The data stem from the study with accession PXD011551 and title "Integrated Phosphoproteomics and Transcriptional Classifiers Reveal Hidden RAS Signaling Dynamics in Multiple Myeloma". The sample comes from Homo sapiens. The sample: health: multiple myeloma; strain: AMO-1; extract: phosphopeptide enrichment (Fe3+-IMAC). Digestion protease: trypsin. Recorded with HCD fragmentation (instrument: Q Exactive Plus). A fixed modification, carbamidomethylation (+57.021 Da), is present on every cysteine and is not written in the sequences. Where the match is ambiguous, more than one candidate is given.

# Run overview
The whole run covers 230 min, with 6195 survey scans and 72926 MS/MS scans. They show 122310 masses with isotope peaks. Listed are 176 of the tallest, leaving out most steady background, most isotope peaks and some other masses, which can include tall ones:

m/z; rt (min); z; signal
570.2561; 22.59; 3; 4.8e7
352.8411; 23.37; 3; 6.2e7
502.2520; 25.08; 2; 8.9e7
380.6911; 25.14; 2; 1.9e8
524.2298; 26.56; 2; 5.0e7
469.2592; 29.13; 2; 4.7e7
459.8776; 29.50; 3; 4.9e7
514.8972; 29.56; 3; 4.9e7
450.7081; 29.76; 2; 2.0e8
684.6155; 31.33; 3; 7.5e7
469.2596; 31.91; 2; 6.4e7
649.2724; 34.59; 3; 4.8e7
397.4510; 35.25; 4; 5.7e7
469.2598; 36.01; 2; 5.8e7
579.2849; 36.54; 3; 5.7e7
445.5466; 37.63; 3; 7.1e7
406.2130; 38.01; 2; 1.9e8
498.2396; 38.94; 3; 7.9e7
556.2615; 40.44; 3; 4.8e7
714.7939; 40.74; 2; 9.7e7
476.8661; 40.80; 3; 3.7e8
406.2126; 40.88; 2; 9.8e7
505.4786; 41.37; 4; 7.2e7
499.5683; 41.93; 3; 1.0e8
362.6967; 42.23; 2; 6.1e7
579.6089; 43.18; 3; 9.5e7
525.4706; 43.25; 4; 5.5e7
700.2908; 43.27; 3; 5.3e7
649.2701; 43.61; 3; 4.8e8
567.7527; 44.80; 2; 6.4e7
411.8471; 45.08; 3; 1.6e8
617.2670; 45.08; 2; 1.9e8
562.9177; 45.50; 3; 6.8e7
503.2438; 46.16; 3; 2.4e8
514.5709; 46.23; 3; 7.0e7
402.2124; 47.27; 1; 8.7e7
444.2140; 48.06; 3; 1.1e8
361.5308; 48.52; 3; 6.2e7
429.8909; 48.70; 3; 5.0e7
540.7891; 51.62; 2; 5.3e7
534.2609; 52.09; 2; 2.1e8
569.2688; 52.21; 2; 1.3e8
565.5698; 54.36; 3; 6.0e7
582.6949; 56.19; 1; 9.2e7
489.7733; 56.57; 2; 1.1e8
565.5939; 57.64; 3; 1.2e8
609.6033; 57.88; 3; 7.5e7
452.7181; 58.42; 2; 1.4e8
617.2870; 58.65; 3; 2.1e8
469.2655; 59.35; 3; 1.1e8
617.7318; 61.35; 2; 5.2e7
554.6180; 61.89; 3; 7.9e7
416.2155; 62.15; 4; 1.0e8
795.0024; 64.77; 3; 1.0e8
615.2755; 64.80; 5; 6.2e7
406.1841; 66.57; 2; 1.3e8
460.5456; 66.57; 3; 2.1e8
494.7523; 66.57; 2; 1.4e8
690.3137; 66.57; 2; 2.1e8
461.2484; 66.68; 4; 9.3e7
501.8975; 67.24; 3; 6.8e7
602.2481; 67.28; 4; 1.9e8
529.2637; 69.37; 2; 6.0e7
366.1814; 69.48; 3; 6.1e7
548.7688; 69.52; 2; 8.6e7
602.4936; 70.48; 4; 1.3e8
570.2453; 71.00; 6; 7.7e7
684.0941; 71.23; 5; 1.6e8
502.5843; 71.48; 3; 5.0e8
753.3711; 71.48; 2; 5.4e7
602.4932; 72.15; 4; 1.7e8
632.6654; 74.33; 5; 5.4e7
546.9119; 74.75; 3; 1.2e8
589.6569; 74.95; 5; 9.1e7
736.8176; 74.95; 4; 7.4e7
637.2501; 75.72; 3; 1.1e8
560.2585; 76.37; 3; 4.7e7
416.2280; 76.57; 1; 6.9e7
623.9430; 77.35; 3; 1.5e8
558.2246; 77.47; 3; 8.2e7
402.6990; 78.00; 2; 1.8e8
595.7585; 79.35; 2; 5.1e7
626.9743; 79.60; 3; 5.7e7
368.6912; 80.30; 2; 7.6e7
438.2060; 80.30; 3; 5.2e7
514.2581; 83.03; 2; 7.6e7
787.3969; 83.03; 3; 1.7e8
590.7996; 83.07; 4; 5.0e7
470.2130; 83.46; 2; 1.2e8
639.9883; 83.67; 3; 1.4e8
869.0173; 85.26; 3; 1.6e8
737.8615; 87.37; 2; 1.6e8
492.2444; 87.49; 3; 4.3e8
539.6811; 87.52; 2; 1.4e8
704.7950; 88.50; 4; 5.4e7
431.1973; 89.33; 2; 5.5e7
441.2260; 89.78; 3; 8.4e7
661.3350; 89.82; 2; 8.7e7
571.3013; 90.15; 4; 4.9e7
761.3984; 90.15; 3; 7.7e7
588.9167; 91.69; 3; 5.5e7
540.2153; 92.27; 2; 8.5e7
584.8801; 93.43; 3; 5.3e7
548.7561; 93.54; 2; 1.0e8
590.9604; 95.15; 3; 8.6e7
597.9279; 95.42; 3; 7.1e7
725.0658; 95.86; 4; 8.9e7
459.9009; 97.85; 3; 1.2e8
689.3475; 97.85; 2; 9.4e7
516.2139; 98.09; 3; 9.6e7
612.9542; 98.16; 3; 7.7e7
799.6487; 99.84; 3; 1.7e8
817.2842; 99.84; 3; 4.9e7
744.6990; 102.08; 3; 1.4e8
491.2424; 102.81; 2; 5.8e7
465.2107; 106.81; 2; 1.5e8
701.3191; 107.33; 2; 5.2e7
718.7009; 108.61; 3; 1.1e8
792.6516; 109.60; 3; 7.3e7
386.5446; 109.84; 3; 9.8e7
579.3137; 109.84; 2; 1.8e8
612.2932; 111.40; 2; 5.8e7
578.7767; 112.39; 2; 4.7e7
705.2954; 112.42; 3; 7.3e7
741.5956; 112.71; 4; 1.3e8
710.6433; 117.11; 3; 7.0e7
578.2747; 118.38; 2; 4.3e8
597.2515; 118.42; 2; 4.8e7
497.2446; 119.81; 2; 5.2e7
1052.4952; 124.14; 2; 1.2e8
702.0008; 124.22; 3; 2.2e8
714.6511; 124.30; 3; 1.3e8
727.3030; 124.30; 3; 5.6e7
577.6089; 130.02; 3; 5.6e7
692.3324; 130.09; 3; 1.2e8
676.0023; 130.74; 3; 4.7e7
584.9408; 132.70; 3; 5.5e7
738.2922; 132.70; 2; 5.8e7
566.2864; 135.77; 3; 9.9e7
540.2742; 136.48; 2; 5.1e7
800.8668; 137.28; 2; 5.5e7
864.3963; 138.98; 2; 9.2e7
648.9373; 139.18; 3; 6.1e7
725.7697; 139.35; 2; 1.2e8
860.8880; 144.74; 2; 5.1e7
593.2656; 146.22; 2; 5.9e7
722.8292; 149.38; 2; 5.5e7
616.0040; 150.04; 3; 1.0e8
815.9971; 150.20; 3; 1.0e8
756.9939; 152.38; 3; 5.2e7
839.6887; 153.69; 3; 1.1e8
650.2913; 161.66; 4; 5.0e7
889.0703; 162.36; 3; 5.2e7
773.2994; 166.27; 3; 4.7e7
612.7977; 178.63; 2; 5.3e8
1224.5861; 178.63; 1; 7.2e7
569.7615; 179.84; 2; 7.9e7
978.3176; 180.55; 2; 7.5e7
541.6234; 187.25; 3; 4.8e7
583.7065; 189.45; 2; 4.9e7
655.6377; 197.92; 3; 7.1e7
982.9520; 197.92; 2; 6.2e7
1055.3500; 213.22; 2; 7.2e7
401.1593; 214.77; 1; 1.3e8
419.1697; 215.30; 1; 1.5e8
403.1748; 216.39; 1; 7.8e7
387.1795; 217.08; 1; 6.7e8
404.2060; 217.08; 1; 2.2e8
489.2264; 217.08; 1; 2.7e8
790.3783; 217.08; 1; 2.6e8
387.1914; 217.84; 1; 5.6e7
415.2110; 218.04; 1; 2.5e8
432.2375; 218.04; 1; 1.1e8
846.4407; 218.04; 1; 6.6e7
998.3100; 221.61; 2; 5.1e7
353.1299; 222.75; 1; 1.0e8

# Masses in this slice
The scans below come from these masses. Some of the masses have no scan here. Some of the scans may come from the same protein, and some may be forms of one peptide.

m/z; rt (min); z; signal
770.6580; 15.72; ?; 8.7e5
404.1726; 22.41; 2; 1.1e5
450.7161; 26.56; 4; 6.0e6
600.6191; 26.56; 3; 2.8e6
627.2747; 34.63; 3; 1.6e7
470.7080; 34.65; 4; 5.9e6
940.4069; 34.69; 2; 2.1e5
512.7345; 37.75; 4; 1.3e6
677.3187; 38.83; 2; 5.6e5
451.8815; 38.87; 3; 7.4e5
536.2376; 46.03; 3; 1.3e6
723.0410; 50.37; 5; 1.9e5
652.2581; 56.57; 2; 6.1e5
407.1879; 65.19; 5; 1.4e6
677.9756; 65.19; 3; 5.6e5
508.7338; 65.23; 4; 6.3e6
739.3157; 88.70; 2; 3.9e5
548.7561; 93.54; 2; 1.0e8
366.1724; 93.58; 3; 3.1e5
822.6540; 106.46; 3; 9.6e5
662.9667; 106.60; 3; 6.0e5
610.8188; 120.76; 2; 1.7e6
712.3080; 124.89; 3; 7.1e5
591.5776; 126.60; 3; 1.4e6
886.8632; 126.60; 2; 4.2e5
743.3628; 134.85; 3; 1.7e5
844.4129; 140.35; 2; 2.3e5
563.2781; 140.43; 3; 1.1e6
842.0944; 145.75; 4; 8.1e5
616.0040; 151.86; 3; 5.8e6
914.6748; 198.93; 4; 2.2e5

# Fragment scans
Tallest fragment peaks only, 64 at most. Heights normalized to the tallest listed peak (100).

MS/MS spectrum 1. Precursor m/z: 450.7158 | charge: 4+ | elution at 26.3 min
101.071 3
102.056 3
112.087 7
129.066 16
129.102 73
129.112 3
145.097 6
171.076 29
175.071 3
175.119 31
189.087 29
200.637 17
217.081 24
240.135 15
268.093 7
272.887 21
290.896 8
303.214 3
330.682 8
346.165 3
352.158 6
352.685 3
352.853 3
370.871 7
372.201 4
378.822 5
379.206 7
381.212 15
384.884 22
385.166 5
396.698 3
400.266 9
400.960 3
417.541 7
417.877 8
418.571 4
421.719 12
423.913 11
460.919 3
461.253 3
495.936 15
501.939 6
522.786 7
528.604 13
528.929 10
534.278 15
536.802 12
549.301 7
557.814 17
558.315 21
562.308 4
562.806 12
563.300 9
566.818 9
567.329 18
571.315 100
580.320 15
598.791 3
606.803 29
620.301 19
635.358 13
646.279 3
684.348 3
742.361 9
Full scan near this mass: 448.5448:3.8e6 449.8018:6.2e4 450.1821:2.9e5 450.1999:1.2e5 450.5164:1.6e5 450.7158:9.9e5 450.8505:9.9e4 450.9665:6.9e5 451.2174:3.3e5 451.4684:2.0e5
What each peak is: 175.119 y1; 303.214 y2; 400.266 y3; 200.637 y3(2+); 620.301 y10(2+); 684.348 y11(2+); 396.698 y13(4+); 217.081 b2; 522.786 y9-98(2+); 571.315 y10-98(2+); 635.358 y11-98(2+); 189.087 a2; 101.071 immonium Q; 102.056 immonium E; 112.087 immonium R-17; 129.112 immonium R
Top candidate: TDSEKPFRGSQS[+79.9663]PKR
Certainty: moderate
Also possible: TDSEKPFRGS[+79.9663]QSPKR (very low)
Too few site-determining ions to place the modification firmly.

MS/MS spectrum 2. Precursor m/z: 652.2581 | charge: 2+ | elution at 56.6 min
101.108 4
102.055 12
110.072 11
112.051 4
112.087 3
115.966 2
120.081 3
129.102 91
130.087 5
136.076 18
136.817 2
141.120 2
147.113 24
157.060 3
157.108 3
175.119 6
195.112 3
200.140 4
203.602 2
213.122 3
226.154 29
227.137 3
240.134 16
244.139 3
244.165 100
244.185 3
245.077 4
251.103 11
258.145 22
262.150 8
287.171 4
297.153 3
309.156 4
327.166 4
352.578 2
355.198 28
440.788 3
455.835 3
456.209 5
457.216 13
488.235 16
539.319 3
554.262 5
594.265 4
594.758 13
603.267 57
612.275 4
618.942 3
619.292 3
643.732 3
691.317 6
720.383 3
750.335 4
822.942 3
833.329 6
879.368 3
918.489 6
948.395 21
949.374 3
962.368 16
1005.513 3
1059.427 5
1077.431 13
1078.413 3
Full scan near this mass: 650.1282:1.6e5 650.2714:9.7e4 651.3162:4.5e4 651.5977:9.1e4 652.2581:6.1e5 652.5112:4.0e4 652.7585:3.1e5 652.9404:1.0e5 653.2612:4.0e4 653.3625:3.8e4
What each peak is: 147.113 y1; 244.165 y2; 488.235 y4; 603.267 y5; 750.335 y6; 879.368 y7; 258.145 b2; 129.102 y1-18; 130.087 y1-17; 226.154 y2-18; 227.137 y2-17; 355.198 y3-18; 948.395 y8-98; 1077.431 y9-98; 240.134 b2-18; 327.166 b3-98; 456.209 b4-98; 833.329 b7-98; 962.368 b8-98; 1059.427 b9-98; 101.108 a1; 245.077 int(DE); 102.055 immonium E; 120.081 immonium F
Top candidate: KES[+79.9663]EFDDEPK
Certainty: very high
Also possible: nothing close

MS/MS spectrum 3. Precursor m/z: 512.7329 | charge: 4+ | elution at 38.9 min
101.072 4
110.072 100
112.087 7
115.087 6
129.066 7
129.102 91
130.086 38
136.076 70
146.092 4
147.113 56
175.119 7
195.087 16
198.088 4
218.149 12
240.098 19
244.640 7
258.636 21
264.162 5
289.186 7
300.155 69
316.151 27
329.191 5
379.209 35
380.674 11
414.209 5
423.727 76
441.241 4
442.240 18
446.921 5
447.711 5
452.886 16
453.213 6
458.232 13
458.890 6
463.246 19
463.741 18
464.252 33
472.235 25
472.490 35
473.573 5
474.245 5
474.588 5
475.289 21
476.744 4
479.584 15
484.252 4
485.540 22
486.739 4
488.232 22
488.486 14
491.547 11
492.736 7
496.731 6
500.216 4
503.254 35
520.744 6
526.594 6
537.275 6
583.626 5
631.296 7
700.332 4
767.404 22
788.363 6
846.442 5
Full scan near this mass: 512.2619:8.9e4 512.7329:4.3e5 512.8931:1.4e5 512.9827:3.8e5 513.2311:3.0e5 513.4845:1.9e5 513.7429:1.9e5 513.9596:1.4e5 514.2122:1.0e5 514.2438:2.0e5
What each peak is: 147.113 y1; 464.252 y4; 846.442 y7; 423.727 y7(2+); 195.087 b2; 379.209 b4; 258.636 b5(2+); 631.296 b6; 316.151 b6(2+); 380.674 b7(2+); 129.102 y1-18; 130.086 y1-17; 458.232 y8-98(2+); 488.232 precursor-98(4+); 496.731 precursor-64(4+); 537.275 int(PREPG); 110.072 immonium H; 112.087 immonium R-17; 136.076 immonium Y; 488.486 precursor-98(4+) isotope
Top candidate: HGLAHDEM[+15.9949]KS[+79.9663]PREPGYK
Certainty: very high
Also possible: nothing close

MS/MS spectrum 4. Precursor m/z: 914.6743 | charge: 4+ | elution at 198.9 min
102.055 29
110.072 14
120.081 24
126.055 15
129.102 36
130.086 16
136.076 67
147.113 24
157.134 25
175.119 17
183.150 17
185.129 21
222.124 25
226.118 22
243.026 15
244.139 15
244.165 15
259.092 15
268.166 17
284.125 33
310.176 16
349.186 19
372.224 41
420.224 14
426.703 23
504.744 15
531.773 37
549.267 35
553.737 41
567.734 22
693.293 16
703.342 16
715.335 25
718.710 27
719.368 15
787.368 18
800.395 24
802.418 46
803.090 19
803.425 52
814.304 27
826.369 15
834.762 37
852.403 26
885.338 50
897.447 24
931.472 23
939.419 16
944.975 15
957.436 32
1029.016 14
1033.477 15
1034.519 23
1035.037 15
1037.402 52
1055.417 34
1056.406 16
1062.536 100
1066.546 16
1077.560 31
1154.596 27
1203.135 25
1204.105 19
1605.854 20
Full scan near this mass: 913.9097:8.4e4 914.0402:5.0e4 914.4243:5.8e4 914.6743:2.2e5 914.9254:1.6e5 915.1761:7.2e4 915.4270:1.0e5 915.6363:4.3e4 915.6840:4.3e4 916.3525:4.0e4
What each peak is: 147.113 y1; 310.176 y2; 715.335 y6; 852.403 y7; 426.703 y7(2+); 1062.536 y9; 531.773 y9(2+); 1605.854 y14; 803.425 y14(2+); 944.975 y17(2+); 1029.016 y19(2+); 1077.560 y20(2+); 718.710 y20(3+); 1154.596 y22(2+); 1203.135 y23(2+); 802.418 y23(3+); 834.762 y24(3+); 244.139 b2; 814.304 b8; 885.338 b9; 129.102 y1-18; 130.086 y1-17; 420.224 y3-18; 787.368 b9-98; 1055.417 b11-98; 268.166 int(PLG); 284.125 int(PAD); 349.186 int(PPPG); 549.267 int(PPAPAD); 110.072 immonium H; 136.076 immonium Y
Top candidate: RSSSSS[+79.9663]AAAST[+79.9663]PPPGPPAPADPLGYLPLHGGYQYK as its M+1 isotope
Certainty: very low
Also possible: RSSSS[+79.9663]SAAAST[+79.9663]PPPGPPAPADPLGYLPLHGGYQYK as its M+1 isotope (very low); RSSS[+79.9663]SSAAAST[+79.9663]PPPGPPAPADPLGYLPLHGGYQYK as its M+1 isotope (very low); RSS[+79.9663]SSSAAAST[+79.9663]PPPGPPAPADPLGYLPLHGGYQYK as its M+1 isotope (very low)
Too few site-determining ions to place the modification firmly.

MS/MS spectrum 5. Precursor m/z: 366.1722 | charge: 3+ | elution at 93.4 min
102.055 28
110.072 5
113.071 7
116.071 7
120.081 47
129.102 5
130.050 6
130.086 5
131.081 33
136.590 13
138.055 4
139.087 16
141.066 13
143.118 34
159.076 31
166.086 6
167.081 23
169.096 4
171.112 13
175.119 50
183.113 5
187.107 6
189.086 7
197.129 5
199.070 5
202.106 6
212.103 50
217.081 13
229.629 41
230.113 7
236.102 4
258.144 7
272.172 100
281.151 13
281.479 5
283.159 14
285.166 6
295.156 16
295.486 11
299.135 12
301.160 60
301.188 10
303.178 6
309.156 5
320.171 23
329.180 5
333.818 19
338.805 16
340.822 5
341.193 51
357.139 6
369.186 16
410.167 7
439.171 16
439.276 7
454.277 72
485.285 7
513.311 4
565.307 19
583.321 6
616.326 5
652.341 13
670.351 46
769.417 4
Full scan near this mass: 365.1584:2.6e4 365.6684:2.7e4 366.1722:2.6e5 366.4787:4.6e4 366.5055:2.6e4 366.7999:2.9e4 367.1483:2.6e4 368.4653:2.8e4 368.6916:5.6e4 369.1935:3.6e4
What each peak is: 175.119 y1; 272.172 y2; 136.590 y2(2+); 439.171 y3; 159.076 b2; 230.113 b3; 329.180 b4; 341.193 y3-98; 454.277 y4-98; 583.321 y5-98; 670.351 y6-98; 769.417 y7-98; 141.066 b2-18; 212.103 b3-18; 131.081 a2; 301.188 a4; 143.118 int(AV-28); 169.096 int(VS-18); 171.112 int(AV); 187.107 int(VS); 189.086 int(SE-28); 199.070 int(SE-18); 217.081 int(SE); 258.144 int(SAV); 102.055 immonium E
Top candidate: ASAVSELS[+79.9663]PR
Certainty: very high
Also possible: nothing close

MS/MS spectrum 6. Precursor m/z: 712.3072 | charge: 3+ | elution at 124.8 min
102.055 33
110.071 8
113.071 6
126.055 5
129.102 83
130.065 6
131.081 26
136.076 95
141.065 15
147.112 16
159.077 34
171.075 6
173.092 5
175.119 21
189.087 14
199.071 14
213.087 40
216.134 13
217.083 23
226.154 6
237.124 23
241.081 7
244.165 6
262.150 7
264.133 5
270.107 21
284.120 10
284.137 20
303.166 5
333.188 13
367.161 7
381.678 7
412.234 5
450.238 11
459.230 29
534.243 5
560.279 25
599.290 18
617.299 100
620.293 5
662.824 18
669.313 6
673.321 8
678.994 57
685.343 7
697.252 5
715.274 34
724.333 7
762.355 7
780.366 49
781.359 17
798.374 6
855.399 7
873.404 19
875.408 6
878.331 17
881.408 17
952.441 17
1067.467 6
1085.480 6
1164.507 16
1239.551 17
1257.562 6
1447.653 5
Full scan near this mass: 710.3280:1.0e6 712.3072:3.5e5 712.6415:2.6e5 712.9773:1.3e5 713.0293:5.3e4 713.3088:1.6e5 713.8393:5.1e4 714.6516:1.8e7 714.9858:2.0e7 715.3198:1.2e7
What each peak is: 175.119 y1; 262.150 y2; 333.188 y3; 715.274 y7; 878.331 y8; 159.077 b2; 873.404 b8; 1085.480 b10; 1257.562 b12; 459.230 y5-98; 560.279 y6-98; 617.299 y7-98; 780.366 y8-98; 881.408 y9-98; 1164.507 y12-98; 1447.653 y14-98; 724.333 y14-98(2+); 875.408 y17-98(2+); 141.065 b2-18; 270.107 b3-18; 669.313 b7-18; 855.399 b8-18; 952.441 b9-18; 1067.467 b10-18; 534.243 b10-18(2+); 1239.551 b12-18; 620.293 b12-18(2+); 781.359 b15-17(2+); 131.081 a2; 173.092 int(AT); 189.087 int(SE-28); 199.071 int(SE-18); 213.087 int(PD); 216.134 int(SK); 217.083 int(SE); 226.154 int(KP); 284.137 int(PW); 303.166 int(SSK); 412.234 int(KPW); 102.055 immonium E; 136.076 immonium Y
Top candidate: ASESSKPWPDATYGTGS[+79.9663]ASR
Certainty: high
Also possible: nothing close

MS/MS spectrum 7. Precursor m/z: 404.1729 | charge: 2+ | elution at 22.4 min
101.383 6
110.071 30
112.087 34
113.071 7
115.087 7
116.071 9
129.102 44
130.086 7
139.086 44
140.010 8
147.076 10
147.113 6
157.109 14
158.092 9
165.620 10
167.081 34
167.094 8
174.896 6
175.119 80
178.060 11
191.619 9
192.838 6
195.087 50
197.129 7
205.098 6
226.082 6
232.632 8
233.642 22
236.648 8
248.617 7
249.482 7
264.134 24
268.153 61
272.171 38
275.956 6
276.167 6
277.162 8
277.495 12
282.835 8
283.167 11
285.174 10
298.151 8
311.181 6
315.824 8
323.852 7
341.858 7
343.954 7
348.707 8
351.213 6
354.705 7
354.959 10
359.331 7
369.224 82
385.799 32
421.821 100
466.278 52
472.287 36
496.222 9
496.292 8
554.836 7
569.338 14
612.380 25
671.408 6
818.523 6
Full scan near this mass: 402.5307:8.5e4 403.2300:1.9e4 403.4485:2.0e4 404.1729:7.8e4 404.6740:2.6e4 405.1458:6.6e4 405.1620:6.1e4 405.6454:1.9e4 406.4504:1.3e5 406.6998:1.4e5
What each peak is: 175.119 y1; 272.171 y2; 369.224 y3; 466.278 y4; 233.642 y4(2+); 157.109 y1-18; 158.092 y1-17; 351.213 y3-18; 268.153 y5-98(2+); 147.076 a2; 112.087 immonium R-17
Top candidate: SSS[+79.9663]PPPR
Certainty: high
Also possible: SS[+79.9663]SPPPR (very low)
Too few site-determining ions to place the modification firmly.

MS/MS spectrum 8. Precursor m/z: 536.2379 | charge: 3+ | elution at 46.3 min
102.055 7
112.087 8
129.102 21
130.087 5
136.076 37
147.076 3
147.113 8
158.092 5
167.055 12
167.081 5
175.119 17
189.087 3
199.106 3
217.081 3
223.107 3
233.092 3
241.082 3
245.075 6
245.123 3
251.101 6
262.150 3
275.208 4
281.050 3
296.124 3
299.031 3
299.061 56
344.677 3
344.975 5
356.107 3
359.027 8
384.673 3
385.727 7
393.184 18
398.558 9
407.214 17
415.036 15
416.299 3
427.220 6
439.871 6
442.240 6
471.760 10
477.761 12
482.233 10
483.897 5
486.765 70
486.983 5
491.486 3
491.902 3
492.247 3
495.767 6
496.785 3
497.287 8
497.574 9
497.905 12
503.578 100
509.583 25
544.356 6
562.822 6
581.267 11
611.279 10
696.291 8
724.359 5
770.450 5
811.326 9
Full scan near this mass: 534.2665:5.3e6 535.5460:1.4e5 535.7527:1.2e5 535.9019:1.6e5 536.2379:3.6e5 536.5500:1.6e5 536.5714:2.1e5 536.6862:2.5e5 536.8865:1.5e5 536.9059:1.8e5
What each peak is: 175.119 y1; 262.150 y2; 482.233 y4; 611.279 y5; 724.359 y6; 158.092 y1-17; 245.123 y2-17; 393.184 b7-98(2+); 503.578 precursor-98(3+); 102.055 immonium E; 112.087 immonium R-17; 136.076 immonium Y
Top candidate: S[+79.9663]SDRRNSLEGYSR
Certainty: low
Also possible: SSDRRNS[+79.9663]LEGYSR (very low); SS[+79.9663]DRRNSLEGYSR (very low)
Too few site-determining ions to place the modification firmly.

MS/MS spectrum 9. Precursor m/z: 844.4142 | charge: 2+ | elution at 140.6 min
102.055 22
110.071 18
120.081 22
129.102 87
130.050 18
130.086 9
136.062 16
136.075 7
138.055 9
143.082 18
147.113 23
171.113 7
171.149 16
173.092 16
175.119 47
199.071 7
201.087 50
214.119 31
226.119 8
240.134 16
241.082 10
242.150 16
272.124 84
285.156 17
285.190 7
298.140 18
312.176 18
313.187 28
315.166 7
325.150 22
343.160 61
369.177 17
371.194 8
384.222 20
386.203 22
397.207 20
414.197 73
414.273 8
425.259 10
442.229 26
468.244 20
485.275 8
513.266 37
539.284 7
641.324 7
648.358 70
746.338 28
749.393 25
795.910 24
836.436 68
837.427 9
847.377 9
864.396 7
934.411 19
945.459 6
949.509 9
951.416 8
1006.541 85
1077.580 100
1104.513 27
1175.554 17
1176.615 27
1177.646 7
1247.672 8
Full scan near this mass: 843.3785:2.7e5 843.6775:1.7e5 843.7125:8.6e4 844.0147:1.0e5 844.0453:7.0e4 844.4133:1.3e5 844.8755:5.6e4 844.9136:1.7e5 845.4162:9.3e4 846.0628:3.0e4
What each peak is: 175.119 y1; 312.176 y2; 425.259 y3; 746.338 y6; 847.377 y7; 934.411 y8; 1104.513 y10; 1175.554 y11; 201.087 b2; 272.124 b3; 343.160 b4; 414.197 b5; 513.266 b6; 641.324 b8; 648.358 y6-98; 836.436 y8-98; 949.509 y9-98; 1006.541 y10-98; 1077.580 y11-98; 1247.672 y13-98; 325.150 b4-18; 173.092 a2; 315.166 a4; 386.203 a5; 143.082 int(AA); 171.113 int(AV); 214.119 int(AAA); 242.150 int(AAV); 313.187 int(AAAV); 102.055 immonium E; 110.071 immonium H
Top candidate: AEAAAVAGLSTPGS[+79.9663]LHR
Certainty: very high
Also possible: nothing close

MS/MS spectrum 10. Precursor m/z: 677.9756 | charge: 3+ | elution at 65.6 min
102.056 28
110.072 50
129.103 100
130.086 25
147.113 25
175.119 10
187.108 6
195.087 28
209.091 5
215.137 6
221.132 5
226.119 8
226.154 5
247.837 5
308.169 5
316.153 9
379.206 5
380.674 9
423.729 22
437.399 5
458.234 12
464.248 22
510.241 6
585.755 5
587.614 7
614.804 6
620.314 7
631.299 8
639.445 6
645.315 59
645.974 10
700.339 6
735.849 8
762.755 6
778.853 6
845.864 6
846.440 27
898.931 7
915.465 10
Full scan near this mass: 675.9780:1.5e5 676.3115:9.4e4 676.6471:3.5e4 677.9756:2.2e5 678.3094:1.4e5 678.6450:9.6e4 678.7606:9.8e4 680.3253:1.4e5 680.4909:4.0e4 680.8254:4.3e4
Compared with scan 3, the neutral mass is about 16.00 Da lighter. Shared peaks include that scan's b4, b6, b6(2+), b7(2+), y1, y4, y7 and y7(2+).
What each peak is: 147.113 y1; 464.248 y4; 846.440 y7; 423.729 y7(2+); 195.087 b2; 308.169 b3; 379.206 b4; 631.299 b6; 316.153 b6(2+); 380.674 b7(2+); 510.241 b9(2+); 129.103 y1-18; 130.086 y1-17; 915.465 y8-98; 458.234 y8-98(2+); 898.931 y16-98(2+); 735.849 b13-98(2+); 645.315 precursor-98(3+); 700.339 int(PREPGY); 102.056 immonium E; 110.072 immonium H
Top candidate: HGLAHDEMKS[+79.9663]PREPGYK
Certainty: very high
Also possible: nothing close

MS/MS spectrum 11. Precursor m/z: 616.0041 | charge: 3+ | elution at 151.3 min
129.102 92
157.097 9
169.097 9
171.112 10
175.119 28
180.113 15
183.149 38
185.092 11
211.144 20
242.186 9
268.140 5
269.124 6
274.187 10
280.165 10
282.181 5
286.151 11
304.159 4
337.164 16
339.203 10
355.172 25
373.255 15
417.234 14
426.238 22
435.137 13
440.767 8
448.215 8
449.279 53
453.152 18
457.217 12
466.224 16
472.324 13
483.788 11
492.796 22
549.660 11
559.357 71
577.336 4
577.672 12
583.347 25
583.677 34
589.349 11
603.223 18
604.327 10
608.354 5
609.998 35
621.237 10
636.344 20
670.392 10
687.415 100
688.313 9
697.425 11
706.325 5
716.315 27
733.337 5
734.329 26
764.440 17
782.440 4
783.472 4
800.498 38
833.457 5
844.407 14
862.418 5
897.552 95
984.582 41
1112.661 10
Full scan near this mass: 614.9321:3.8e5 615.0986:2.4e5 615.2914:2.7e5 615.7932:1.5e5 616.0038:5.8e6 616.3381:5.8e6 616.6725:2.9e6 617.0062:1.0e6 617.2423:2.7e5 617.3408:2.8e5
What each peak is: 175.119 y1; 274.187 y2; 373.255 y3; 472.324 y4; 559.357 y5; 687.415 y6; 800.498 y7; 897.552 y8; 449.279 y8(2+); 984.582 y9; 492.796 y9(2+); 697.425 y13(2+); 286.151 b2; 453.152 b3; 621.237 b5; 734.329 b6; 862.418 b7; 670.392 y6-17; 783.472 y7-17; 440.767 y8-17(2+); 483.788 y9-18(2+); 268.140 b2-18; 269.124 b2-17; 355.172 b3-98; 435.137 b3-18; 603.223 b5-18; 636.344 b6-98; 716.315 b6-18; 764.440 b7-98; 844.407 b7-18; 426.238 b8-98(2+); 466.224 b8-18(2+); 706.325 a6; 583.347 precursor-98(3+); 609.998 precursor-18(3+); 157.097 int(SP-28); 169.097 int(PA); 183.149 int(PL-28); 185.092 int(SP); 211.144 int(PL); 242.186 int(LK); 282.181 int(PAL); 339.203 int(PLQ); 583.677 precursor-98(3+) isotope
Top candidate: ERS[+79.9663]PALKSPLQSVVVR
Certainty: very high
Also possible: nothing close

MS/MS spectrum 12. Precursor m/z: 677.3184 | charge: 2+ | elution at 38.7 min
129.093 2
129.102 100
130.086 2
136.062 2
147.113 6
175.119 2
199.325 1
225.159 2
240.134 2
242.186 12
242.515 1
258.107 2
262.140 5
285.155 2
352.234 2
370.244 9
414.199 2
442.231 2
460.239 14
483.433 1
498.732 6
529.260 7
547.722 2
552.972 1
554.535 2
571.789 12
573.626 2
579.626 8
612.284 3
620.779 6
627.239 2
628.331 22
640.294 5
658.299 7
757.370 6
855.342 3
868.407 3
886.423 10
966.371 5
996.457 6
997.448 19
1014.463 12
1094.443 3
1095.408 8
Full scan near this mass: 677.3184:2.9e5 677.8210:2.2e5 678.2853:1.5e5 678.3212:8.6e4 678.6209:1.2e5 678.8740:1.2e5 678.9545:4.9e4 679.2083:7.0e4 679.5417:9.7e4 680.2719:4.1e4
What each peak is: 147.113 y1; 262.140 y2; 460.239 y4; 627.239 y5; 855.342 y7; 620.779 y10(2+); 242.186 b2; 370.244 b3; 129.102 y1-18; 130.086 y1-17; 442.231 y4-18; 529.260 y5-98; 658.299 y6-98; 757.370 y7-98; 886.423 y8-98; 1014.463 y9-98; 1094.443 y9-18; 547.722 y9-18(2+); 571.789 y10-98(2+); 225.159 b2-17; 352.234 b3-18; 628.331 precursor-98(2+); 258.107 int(QE)
Top candidate: IKQEVES[+79.9663]PTDK
Certainty: very high
Also possible: nothing close

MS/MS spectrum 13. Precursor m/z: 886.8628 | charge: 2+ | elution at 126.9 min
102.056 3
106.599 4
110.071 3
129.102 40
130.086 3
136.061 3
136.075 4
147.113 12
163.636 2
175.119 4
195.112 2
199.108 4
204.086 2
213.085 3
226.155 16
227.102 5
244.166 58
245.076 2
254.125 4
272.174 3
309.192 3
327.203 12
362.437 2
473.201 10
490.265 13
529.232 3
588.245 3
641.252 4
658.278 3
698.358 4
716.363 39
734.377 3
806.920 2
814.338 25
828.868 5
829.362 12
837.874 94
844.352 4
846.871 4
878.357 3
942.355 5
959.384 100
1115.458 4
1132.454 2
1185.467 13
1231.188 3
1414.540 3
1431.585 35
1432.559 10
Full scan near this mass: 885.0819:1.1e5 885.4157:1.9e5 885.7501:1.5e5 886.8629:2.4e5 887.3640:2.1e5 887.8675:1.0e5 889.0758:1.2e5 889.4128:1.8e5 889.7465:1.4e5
What each peak is: 147.113 y1; 244.166 y2; 588.245 y4; 814.338 y6; 1115.458 y8; 529.232 b4; 658.278 b5; 844.352 b6; 959.384 b7; 1185.467 b9; 129.102 y1-18; 130.086 y1-17; 226.155 y2-18; 327.203 y3-98; 490.265 y4-98; 716.363 y6-98; 254.125 b2-17; 641.252 b5-17; 942.355 b7-17; 1431.585 b11-98; 837.874 precursor-98(2+); 878.357 precursor-17(2+); 199.108 int(PE-28); 213.085 int(DP); 227.102 int(PE); 102.056 immonium E; 136.075 immonium Y
Top candidate: NREEEWDPEYT[+79.9663]PK
Certainty: very high
Also possible: nothing close

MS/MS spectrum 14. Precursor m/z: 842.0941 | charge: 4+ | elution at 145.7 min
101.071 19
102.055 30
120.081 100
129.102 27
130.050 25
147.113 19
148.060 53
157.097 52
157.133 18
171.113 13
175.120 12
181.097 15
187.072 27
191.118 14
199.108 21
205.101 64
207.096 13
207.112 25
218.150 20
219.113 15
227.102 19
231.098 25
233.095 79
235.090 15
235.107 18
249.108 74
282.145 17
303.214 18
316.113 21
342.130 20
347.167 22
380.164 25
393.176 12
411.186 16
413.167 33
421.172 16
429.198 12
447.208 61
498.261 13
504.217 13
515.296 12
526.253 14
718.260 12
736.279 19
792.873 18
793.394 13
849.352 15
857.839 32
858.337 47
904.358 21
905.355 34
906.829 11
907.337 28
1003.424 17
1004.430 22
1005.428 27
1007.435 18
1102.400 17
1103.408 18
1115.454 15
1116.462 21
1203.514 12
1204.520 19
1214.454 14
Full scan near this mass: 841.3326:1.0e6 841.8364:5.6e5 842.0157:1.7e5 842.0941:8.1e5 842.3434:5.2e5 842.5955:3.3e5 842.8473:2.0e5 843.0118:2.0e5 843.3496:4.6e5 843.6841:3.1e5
What each peak is: 148.060 y1; 249.108 y2; 447.208 y4; 235.107 b2; 421.172 b4; 736.279 b7; 130.050 y1-18; 231.098 y2-18; 429.198 y4-18; 1005.428 y17-18(2+); 718.260 b7-18; 207.112 a2; 393.176 a4; 316.113 int(GEE); 101.071 immonium Q; 102.055 immonium E; 120.081 immonium F
Top candidate: FSGEEGEIEDDES[+79.9663]GTENREEKDNIQPTTE as its M+1 isotope
Certainty: moderate
Also possible: FSGEEGEIEDDESGT[+79.9663]ENREEKDNIQPTTE as its M+1 isotope (very low)
Too few site-determining ions to place the modification firmly.

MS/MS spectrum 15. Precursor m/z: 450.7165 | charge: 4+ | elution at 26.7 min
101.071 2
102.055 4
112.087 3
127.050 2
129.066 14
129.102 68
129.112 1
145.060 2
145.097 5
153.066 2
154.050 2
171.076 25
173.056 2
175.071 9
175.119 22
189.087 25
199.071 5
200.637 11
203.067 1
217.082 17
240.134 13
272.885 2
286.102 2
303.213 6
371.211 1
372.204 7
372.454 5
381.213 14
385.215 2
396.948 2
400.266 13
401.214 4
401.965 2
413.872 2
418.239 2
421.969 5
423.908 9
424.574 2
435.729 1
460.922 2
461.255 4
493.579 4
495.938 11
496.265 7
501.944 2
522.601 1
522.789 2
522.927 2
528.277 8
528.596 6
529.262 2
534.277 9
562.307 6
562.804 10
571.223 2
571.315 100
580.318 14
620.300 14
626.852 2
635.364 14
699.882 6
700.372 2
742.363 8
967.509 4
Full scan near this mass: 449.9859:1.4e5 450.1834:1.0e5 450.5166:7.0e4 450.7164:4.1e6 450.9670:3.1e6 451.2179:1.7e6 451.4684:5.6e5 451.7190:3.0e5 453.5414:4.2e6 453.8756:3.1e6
What each peak is: 175.119 y1; 303.213 y2; 400.266 y3; 200.637 y3(2+); 620.300 y10(2+); 413.872 y10(3+); 528.596 y13(3+); 217.082 b2; 371.211 y7-98(2+); 522.789 y9-98(2+); 571.315 y10-98(2+); 635.364 y11-98(2+); 699.882 y12-98(2+); 199.071 b2-18; 286.102 b3-18; 189.087 a2; 127.050 int(GS-18); 145.060 int(GS); 175.071 int(DS-28); 203.067 int(DS); 101.071 immonium Q; 102.055 immonium E; 112.087 immonium R-17; 129.112 immonium R
Top candidate: TDSEKPFRGSQS[+79.9663]PKR
Certainty: high
Also possible: TDSEKPFRGS[+79.9663]QSPKR (very low)
Too few site-determining ions to place the modification firmly.

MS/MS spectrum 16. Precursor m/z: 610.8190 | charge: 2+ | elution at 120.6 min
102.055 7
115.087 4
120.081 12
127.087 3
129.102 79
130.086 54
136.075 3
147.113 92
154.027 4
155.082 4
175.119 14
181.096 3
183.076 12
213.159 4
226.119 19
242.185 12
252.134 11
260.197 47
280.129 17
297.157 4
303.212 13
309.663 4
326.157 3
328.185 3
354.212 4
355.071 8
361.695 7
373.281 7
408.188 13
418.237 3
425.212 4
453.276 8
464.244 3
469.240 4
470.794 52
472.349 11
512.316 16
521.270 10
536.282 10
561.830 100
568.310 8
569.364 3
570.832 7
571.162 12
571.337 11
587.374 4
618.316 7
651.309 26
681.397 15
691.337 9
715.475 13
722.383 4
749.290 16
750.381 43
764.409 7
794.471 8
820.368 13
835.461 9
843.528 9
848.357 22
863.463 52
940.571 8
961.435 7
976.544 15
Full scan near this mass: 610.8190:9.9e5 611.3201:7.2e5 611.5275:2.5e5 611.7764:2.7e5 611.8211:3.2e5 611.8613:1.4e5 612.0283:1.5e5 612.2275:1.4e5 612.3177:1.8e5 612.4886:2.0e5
What each peak is: 147.113 y1; 260.197 y2; 373.281 y3; 472.349 y4; 587.374 y5; 715.475 y6; 843.528 y7; 940.571 y8; 470.794 y8(2+); 749.290 b6; 848.357 b7; 961.435 b8; 129.102 y1-18; 130.086 y1-17; 242.185 y2-18; 569.364 y5-18; 512.316 y9-98(2+); 183.076 b2-98; 280.129 b3-98; 408.188 b4-98; 536.282 b5-98; 651.309 b6-98; 326.157 b6-98(2+); 750.381 b7-98; 863.463 b8-98; 976.544 b9-98; 561.830 precursor-98(2+); 213.159 int(VI); 226.119 int(PQ); 328.185 int(DVI); 354.212 int(PQK); 469.240 int(PQKD); 568.310 int(PQKDV); 681.397 int(PQKDVI)
Top candidate: [+42.0106]-GT[+79.9663]PQKDVIIK
Certainty: very high
Also possible: nothing close

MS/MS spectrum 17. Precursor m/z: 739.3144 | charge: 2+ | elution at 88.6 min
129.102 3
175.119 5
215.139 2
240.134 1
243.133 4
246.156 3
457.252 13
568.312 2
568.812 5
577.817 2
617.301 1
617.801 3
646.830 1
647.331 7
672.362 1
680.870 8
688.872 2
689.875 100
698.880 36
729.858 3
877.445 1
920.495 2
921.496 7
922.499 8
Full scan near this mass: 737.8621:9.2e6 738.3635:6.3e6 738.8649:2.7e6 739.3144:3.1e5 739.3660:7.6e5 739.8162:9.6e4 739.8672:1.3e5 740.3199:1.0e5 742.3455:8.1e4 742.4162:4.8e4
What each peak is: 647.331 y7; 129.102 y1-18; 240.134 b2-18
Top candidate: EKGS[+79.9663]FSDTGLGDGK
Certainty: very low
Also possible: EKGSFS[+79.9663]DTGLGDGK (very low)
Too few site-determining ions to place the modification firmly.

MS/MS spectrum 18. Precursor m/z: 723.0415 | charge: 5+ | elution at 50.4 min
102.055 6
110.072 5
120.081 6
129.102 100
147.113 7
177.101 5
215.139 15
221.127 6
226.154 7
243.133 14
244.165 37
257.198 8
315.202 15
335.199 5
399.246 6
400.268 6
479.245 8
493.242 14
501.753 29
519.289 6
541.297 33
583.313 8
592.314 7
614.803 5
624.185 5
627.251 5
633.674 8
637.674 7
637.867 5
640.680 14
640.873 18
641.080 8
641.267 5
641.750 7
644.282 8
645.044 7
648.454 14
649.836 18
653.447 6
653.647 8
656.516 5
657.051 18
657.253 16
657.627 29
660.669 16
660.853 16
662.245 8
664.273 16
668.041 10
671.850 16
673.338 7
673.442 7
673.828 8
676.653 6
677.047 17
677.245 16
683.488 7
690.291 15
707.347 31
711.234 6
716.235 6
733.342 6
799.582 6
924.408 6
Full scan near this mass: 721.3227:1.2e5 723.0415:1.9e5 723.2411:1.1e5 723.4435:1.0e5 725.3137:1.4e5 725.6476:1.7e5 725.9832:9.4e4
What each peak is: none
Top candidate: no peptide assigned

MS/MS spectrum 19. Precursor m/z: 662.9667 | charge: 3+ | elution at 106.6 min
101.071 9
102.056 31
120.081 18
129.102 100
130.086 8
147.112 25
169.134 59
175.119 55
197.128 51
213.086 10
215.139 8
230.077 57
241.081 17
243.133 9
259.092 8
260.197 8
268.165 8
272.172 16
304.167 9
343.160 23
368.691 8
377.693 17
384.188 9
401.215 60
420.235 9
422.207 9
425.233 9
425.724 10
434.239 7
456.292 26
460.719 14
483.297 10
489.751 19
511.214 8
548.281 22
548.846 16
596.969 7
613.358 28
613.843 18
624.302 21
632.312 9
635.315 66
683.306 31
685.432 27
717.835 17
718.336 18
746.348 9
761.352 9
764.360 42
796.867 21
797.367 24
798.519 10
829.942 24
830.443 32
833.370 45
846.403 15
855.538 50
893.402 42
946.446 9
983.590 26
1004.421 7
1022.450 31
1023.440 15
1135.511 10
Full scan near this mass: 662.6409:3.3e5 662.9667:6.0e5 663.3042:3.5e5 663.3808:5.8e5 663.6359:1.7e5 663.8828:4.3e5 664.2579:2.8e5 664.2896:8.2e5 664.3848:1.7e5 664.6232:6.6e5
What each peak is: 175.119 y1; 304.167 y2; 401.215 y3; 548.281 y4; 635.315 y5; 764.360 y6; 893.402 y7; 1022.450 y8; 1135.511 y9; 384.188 y3-17; 746.348 y6-18; 1004.421 y8-18; 377.693 b6-98(2+); 434.239 b7-98(2+); 833.370 b13-18(2+); 101.071 a1; 102.056 immonium E; 120.081 immonium F
Top candidate: QRKT[+79.9663]EELEEESFPER
Certainty: very high
Also possible: nothing close

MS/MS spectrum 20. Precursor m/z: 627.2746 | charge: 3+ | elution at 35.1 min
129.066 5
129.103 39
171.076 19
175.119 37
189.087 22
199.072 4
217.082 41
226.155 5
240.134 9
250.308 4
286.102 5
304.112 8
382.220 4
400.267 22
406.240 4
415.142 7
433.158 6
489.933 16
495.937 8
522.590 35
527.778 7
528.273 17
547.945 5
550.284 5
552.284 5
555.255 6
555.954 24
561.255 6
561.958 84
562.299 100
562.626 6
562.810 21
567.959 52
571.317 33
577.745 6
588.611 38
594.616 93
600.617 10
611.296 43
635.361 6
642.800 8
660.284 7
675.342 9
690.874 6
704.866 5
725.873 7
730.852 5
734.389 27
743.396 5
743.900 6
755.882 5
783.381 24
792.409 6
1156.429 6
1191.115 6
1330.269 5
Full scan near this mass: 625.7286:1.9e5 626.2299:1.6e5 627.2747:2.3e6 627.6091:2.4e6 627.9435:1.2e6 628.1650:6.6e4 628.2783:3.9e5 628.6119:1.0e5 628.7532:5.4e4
Against scan 15, the neutral mass is about 79.97 Da heavier. The peaks in common include scan 15's b2, y1 and y3. Moved by the same mass, divided by the ion's charge: scan 15's y10(2+) to 660.284.
What each peak is: 175.119 y1; 400.267 y3; 660.284 y10(2+); 217.082 b2; 304.112 b3; 433.158 b4; 561.255 b5; 611.296 y10-98(2+); 675.342 y11-98(2+); 783.381 y13-98(2+); 199.072 b2-18; 286.102 b3-18; 415.142 b4-18; 189.087 a2; 594.616 precursor-98(3+)
Top candidate: TDSEKPFRGS[+79.9663]QS[+79.9663]PKR
Certainty: high
Also possible: nothing close

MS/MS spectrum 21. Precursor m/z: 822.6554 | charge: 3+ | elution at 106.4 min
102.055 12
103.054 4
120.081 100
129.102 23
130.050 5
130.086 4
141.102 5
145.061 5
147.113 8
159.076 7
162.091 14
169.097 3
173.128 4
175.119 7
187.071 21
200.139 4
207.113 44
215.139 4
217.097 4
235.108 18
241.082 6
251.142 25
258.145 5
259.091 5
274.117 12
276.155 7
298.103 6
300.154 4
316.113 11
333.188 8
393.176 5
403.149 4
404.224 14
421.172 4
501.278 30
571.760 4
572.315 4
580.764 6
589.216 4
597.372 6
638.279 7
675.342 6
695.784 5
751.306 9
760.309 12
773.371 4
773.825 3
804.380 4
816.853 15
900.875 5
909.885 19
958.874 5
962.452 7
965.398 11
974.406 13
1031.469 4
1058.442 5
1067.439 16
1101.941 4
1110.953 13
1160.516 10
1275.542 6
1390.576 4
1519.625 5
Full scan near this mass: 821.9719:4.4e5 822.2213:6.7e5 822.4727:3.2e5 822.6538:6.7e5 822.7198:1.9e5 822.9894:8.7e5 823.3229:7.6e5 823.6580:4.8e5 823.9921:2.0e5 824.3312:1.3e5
What each peak is: 147.113 y1; 276.155 y2; 675.342 y5; 804.380 y6; 962.452 y8; 958.874 y16(2+); 235.108 b2; 421.172 b4; 129.102 y1-18; 130.086 y1-17; 258.145 y2-18; 1031.469 y9-98; 1160.516 y10-98; 580.764 y10-98(2+); 1275.542 y11-98; 638.279 y11-98(2+); 1390.576 y12-98; 695.784 y12-98(2+); 1519.625 y13-98; 760.309 y13-98(2+); 816.853 y14-98(2+); 909.885 y16-98(2+); 974.406 y17-98(2+); 1067.439 y19-98(2+); 1110.953 y20-98(2+); 217.097 b2-18; 274.117 b3-18; 207.113 a2; 393.176 a4; 145.061 int(SG); 159.076 int(GT); 187.071 int(GE); 241.082 int(EE-18); 259.091 int(EE); 298.103 int(GEE-18); 300.154 int(GEI); 316.113 int(GEE); 403.149 int(SGEE); 102.055 immonium E; 120.081 immonium F
Top candidate: FSGEEGEIEDDES[+79.9663]GTENREEK
Certainty: very high
Also possible: nothing close

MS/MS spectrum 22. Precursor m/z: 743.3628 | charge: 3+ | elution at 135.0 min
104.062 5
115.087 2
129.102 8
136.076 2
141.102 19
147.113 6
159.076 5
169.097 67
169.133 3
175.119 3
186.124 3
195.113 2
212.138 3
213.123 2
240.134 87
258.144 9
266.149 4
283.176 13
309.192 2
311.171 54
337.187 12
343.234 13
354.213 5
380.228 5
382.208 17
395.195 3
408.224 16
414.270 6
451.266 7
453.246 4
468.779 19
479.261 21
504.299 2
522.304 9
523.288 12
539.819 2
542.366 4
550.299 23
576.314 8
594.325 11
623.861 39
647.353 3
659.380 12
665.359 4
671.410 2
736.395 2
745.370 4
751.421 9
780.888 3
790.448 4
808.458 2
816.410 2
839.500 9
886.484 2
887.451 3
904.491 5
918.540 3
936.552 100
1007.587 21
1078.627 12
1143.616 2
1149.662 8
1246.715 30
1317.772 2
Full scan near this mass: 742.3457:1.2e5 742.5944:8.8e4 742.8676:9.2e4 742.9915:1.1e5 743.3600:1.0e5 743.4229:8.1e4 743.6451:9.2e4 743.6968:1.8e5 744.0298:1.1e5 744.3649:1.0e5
What each peak is: 175.119 y1; 751.421 y6; 159.076 b2; 258.144 b3; 745.370 y14-98(2+); 780.888 y15-98(2+); 816.410 y16-98(2+); 887.451 y18-98(2+); 240.134 b3-18
Top candidate: SAVVAAAAPASVADDT[+79.9663]PPPERR
Certainty: moderate
Also possible: SAVVAAAAPAS[+79.9663]VADDTPPPERR (very low)
Too few site-determining ions to place the modification firmly.

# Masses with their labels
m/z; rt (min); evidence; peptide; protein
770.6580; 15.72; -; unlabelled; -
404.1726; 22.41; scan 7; SSS[+79.9663]PPPR (site uncertain); THRAP3
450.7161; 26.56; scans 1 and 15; TDSEKPFRGSQS[+79.9663]PKR (site uncertain); THRAP3
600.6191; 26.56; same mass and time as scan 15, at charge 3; TDSEKPFRGSQS[+79.9663]PKR (site uncertain); THRAP3
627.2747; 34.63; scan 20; TDSEKPFRGS[+79.9663]QS[+79.9663]PKR; THRAP3
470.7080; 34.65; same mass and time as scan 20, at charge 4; TDSEKPFRGS[+79.9663]QS[+79.9663]PKR; THRAP3
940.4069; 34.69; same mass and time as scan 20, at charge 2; TDSEKPFRGS[+79.9663]QS[+79.9663]PKR; THRAP3
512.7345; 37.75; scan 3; HGLAHDEM[+15.9949]KS[+79.9663]PREPGYK; THRAP3
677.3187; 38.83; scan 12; IKQEVES[+79.9663]PTDK; MYB
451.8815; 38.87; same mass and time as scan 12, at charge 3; IKQEVES[+79.9663]PTDK; MYB
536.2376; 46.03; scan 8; S[+79.9663]SDRRNSLEGYSR (site uncertain); RBM15B
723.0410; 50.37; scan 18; unlabelled; -
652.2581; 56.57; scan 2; KES[+79.9663]EFDDEPK; THRAP3
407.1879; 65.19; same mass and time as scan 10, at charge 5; HGLAHDEMKS[+79.9663]PREPGYK; THRAP3
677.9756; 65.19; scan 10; HGLAHDEMKS[+79.9663]PREPGYK; THRAP3
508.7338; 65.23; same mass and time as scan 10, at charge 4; HGLAHDEMKS[+79.9663]PREPGYK; THRAP3
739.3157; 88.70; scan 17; EKGS[+79.9663]FSDTGLGDGK (only a guess); THRAP3, if the peptide is right
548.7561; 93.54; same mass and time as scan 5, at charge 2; ASAVSELS[+79.9663]PR; THRAP3
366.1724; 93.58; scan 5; ASAVSELS[+79.9663]PR; THRAP3
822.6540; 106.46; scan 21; FSGEEGEIEDDES[+79.9663]GTENREEK; THRAP3
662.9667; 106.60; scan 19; QRKT[+79.9663]EELEEESFPER; THRAP3
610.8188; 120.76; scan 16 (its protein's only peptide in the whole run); [+42.0106]-GT[+79.9663]PQKDVIIK; RABGGTB (rests on one peptide)
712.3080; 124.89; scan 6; ASESSKPWPDATYGTGS[+79.9663]ASR; THRAP3
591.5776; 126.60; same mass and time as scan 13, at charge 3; NREEEWDPEYT[+79.9663]PK; THRAP3
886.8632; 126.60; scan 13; NREEEWDPEYT[+79.9663]PK; THRAP3
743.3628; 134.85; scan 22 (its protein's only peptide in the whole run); SAVVAAAAPASVADDT[+79.9663]PPPERR (site uncertain); CXXC5 (rests on one peptide)
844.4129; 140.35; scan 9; AEAAAVAGLSTPGS[+79.9663]LHR; AGAP2
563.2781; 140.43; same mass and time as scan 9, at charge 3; AEAAAVAGLSTPGS[+79.9663]LHR; AGAP2
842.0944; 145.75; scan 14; FSGEEGEIEDDES[+79.9663]GTENREEKDNIQPTTE as its M+1 isotope (site uncertain); THRAP3
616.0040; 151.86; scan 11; ERS[+79.9663]PALKSPLQSVVVR; THRAP3
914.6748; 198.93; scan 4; RSSSSS[+79.9663]AAAST[+79.9663]PPPGPPAPADPLGYLPLHGGYQYK as its M+1 isotope (only a guess); RBM15B, if the peptide is right

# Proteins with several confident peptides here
- Scans 1, 2, 3, 5, 6, 7, 10, 11, 13, 14, 15, 19, 20 and 21: 11 peptides of Thyroid hormone receptor-associated protein 3 (THRAP3, Q9Y2W1). These scans cover residues 216-261, 397-411, 442-451, 484-498, 533-539, 689-705, 864-876 and 927-955 of its 955 residues. Scan 17 may belong here too.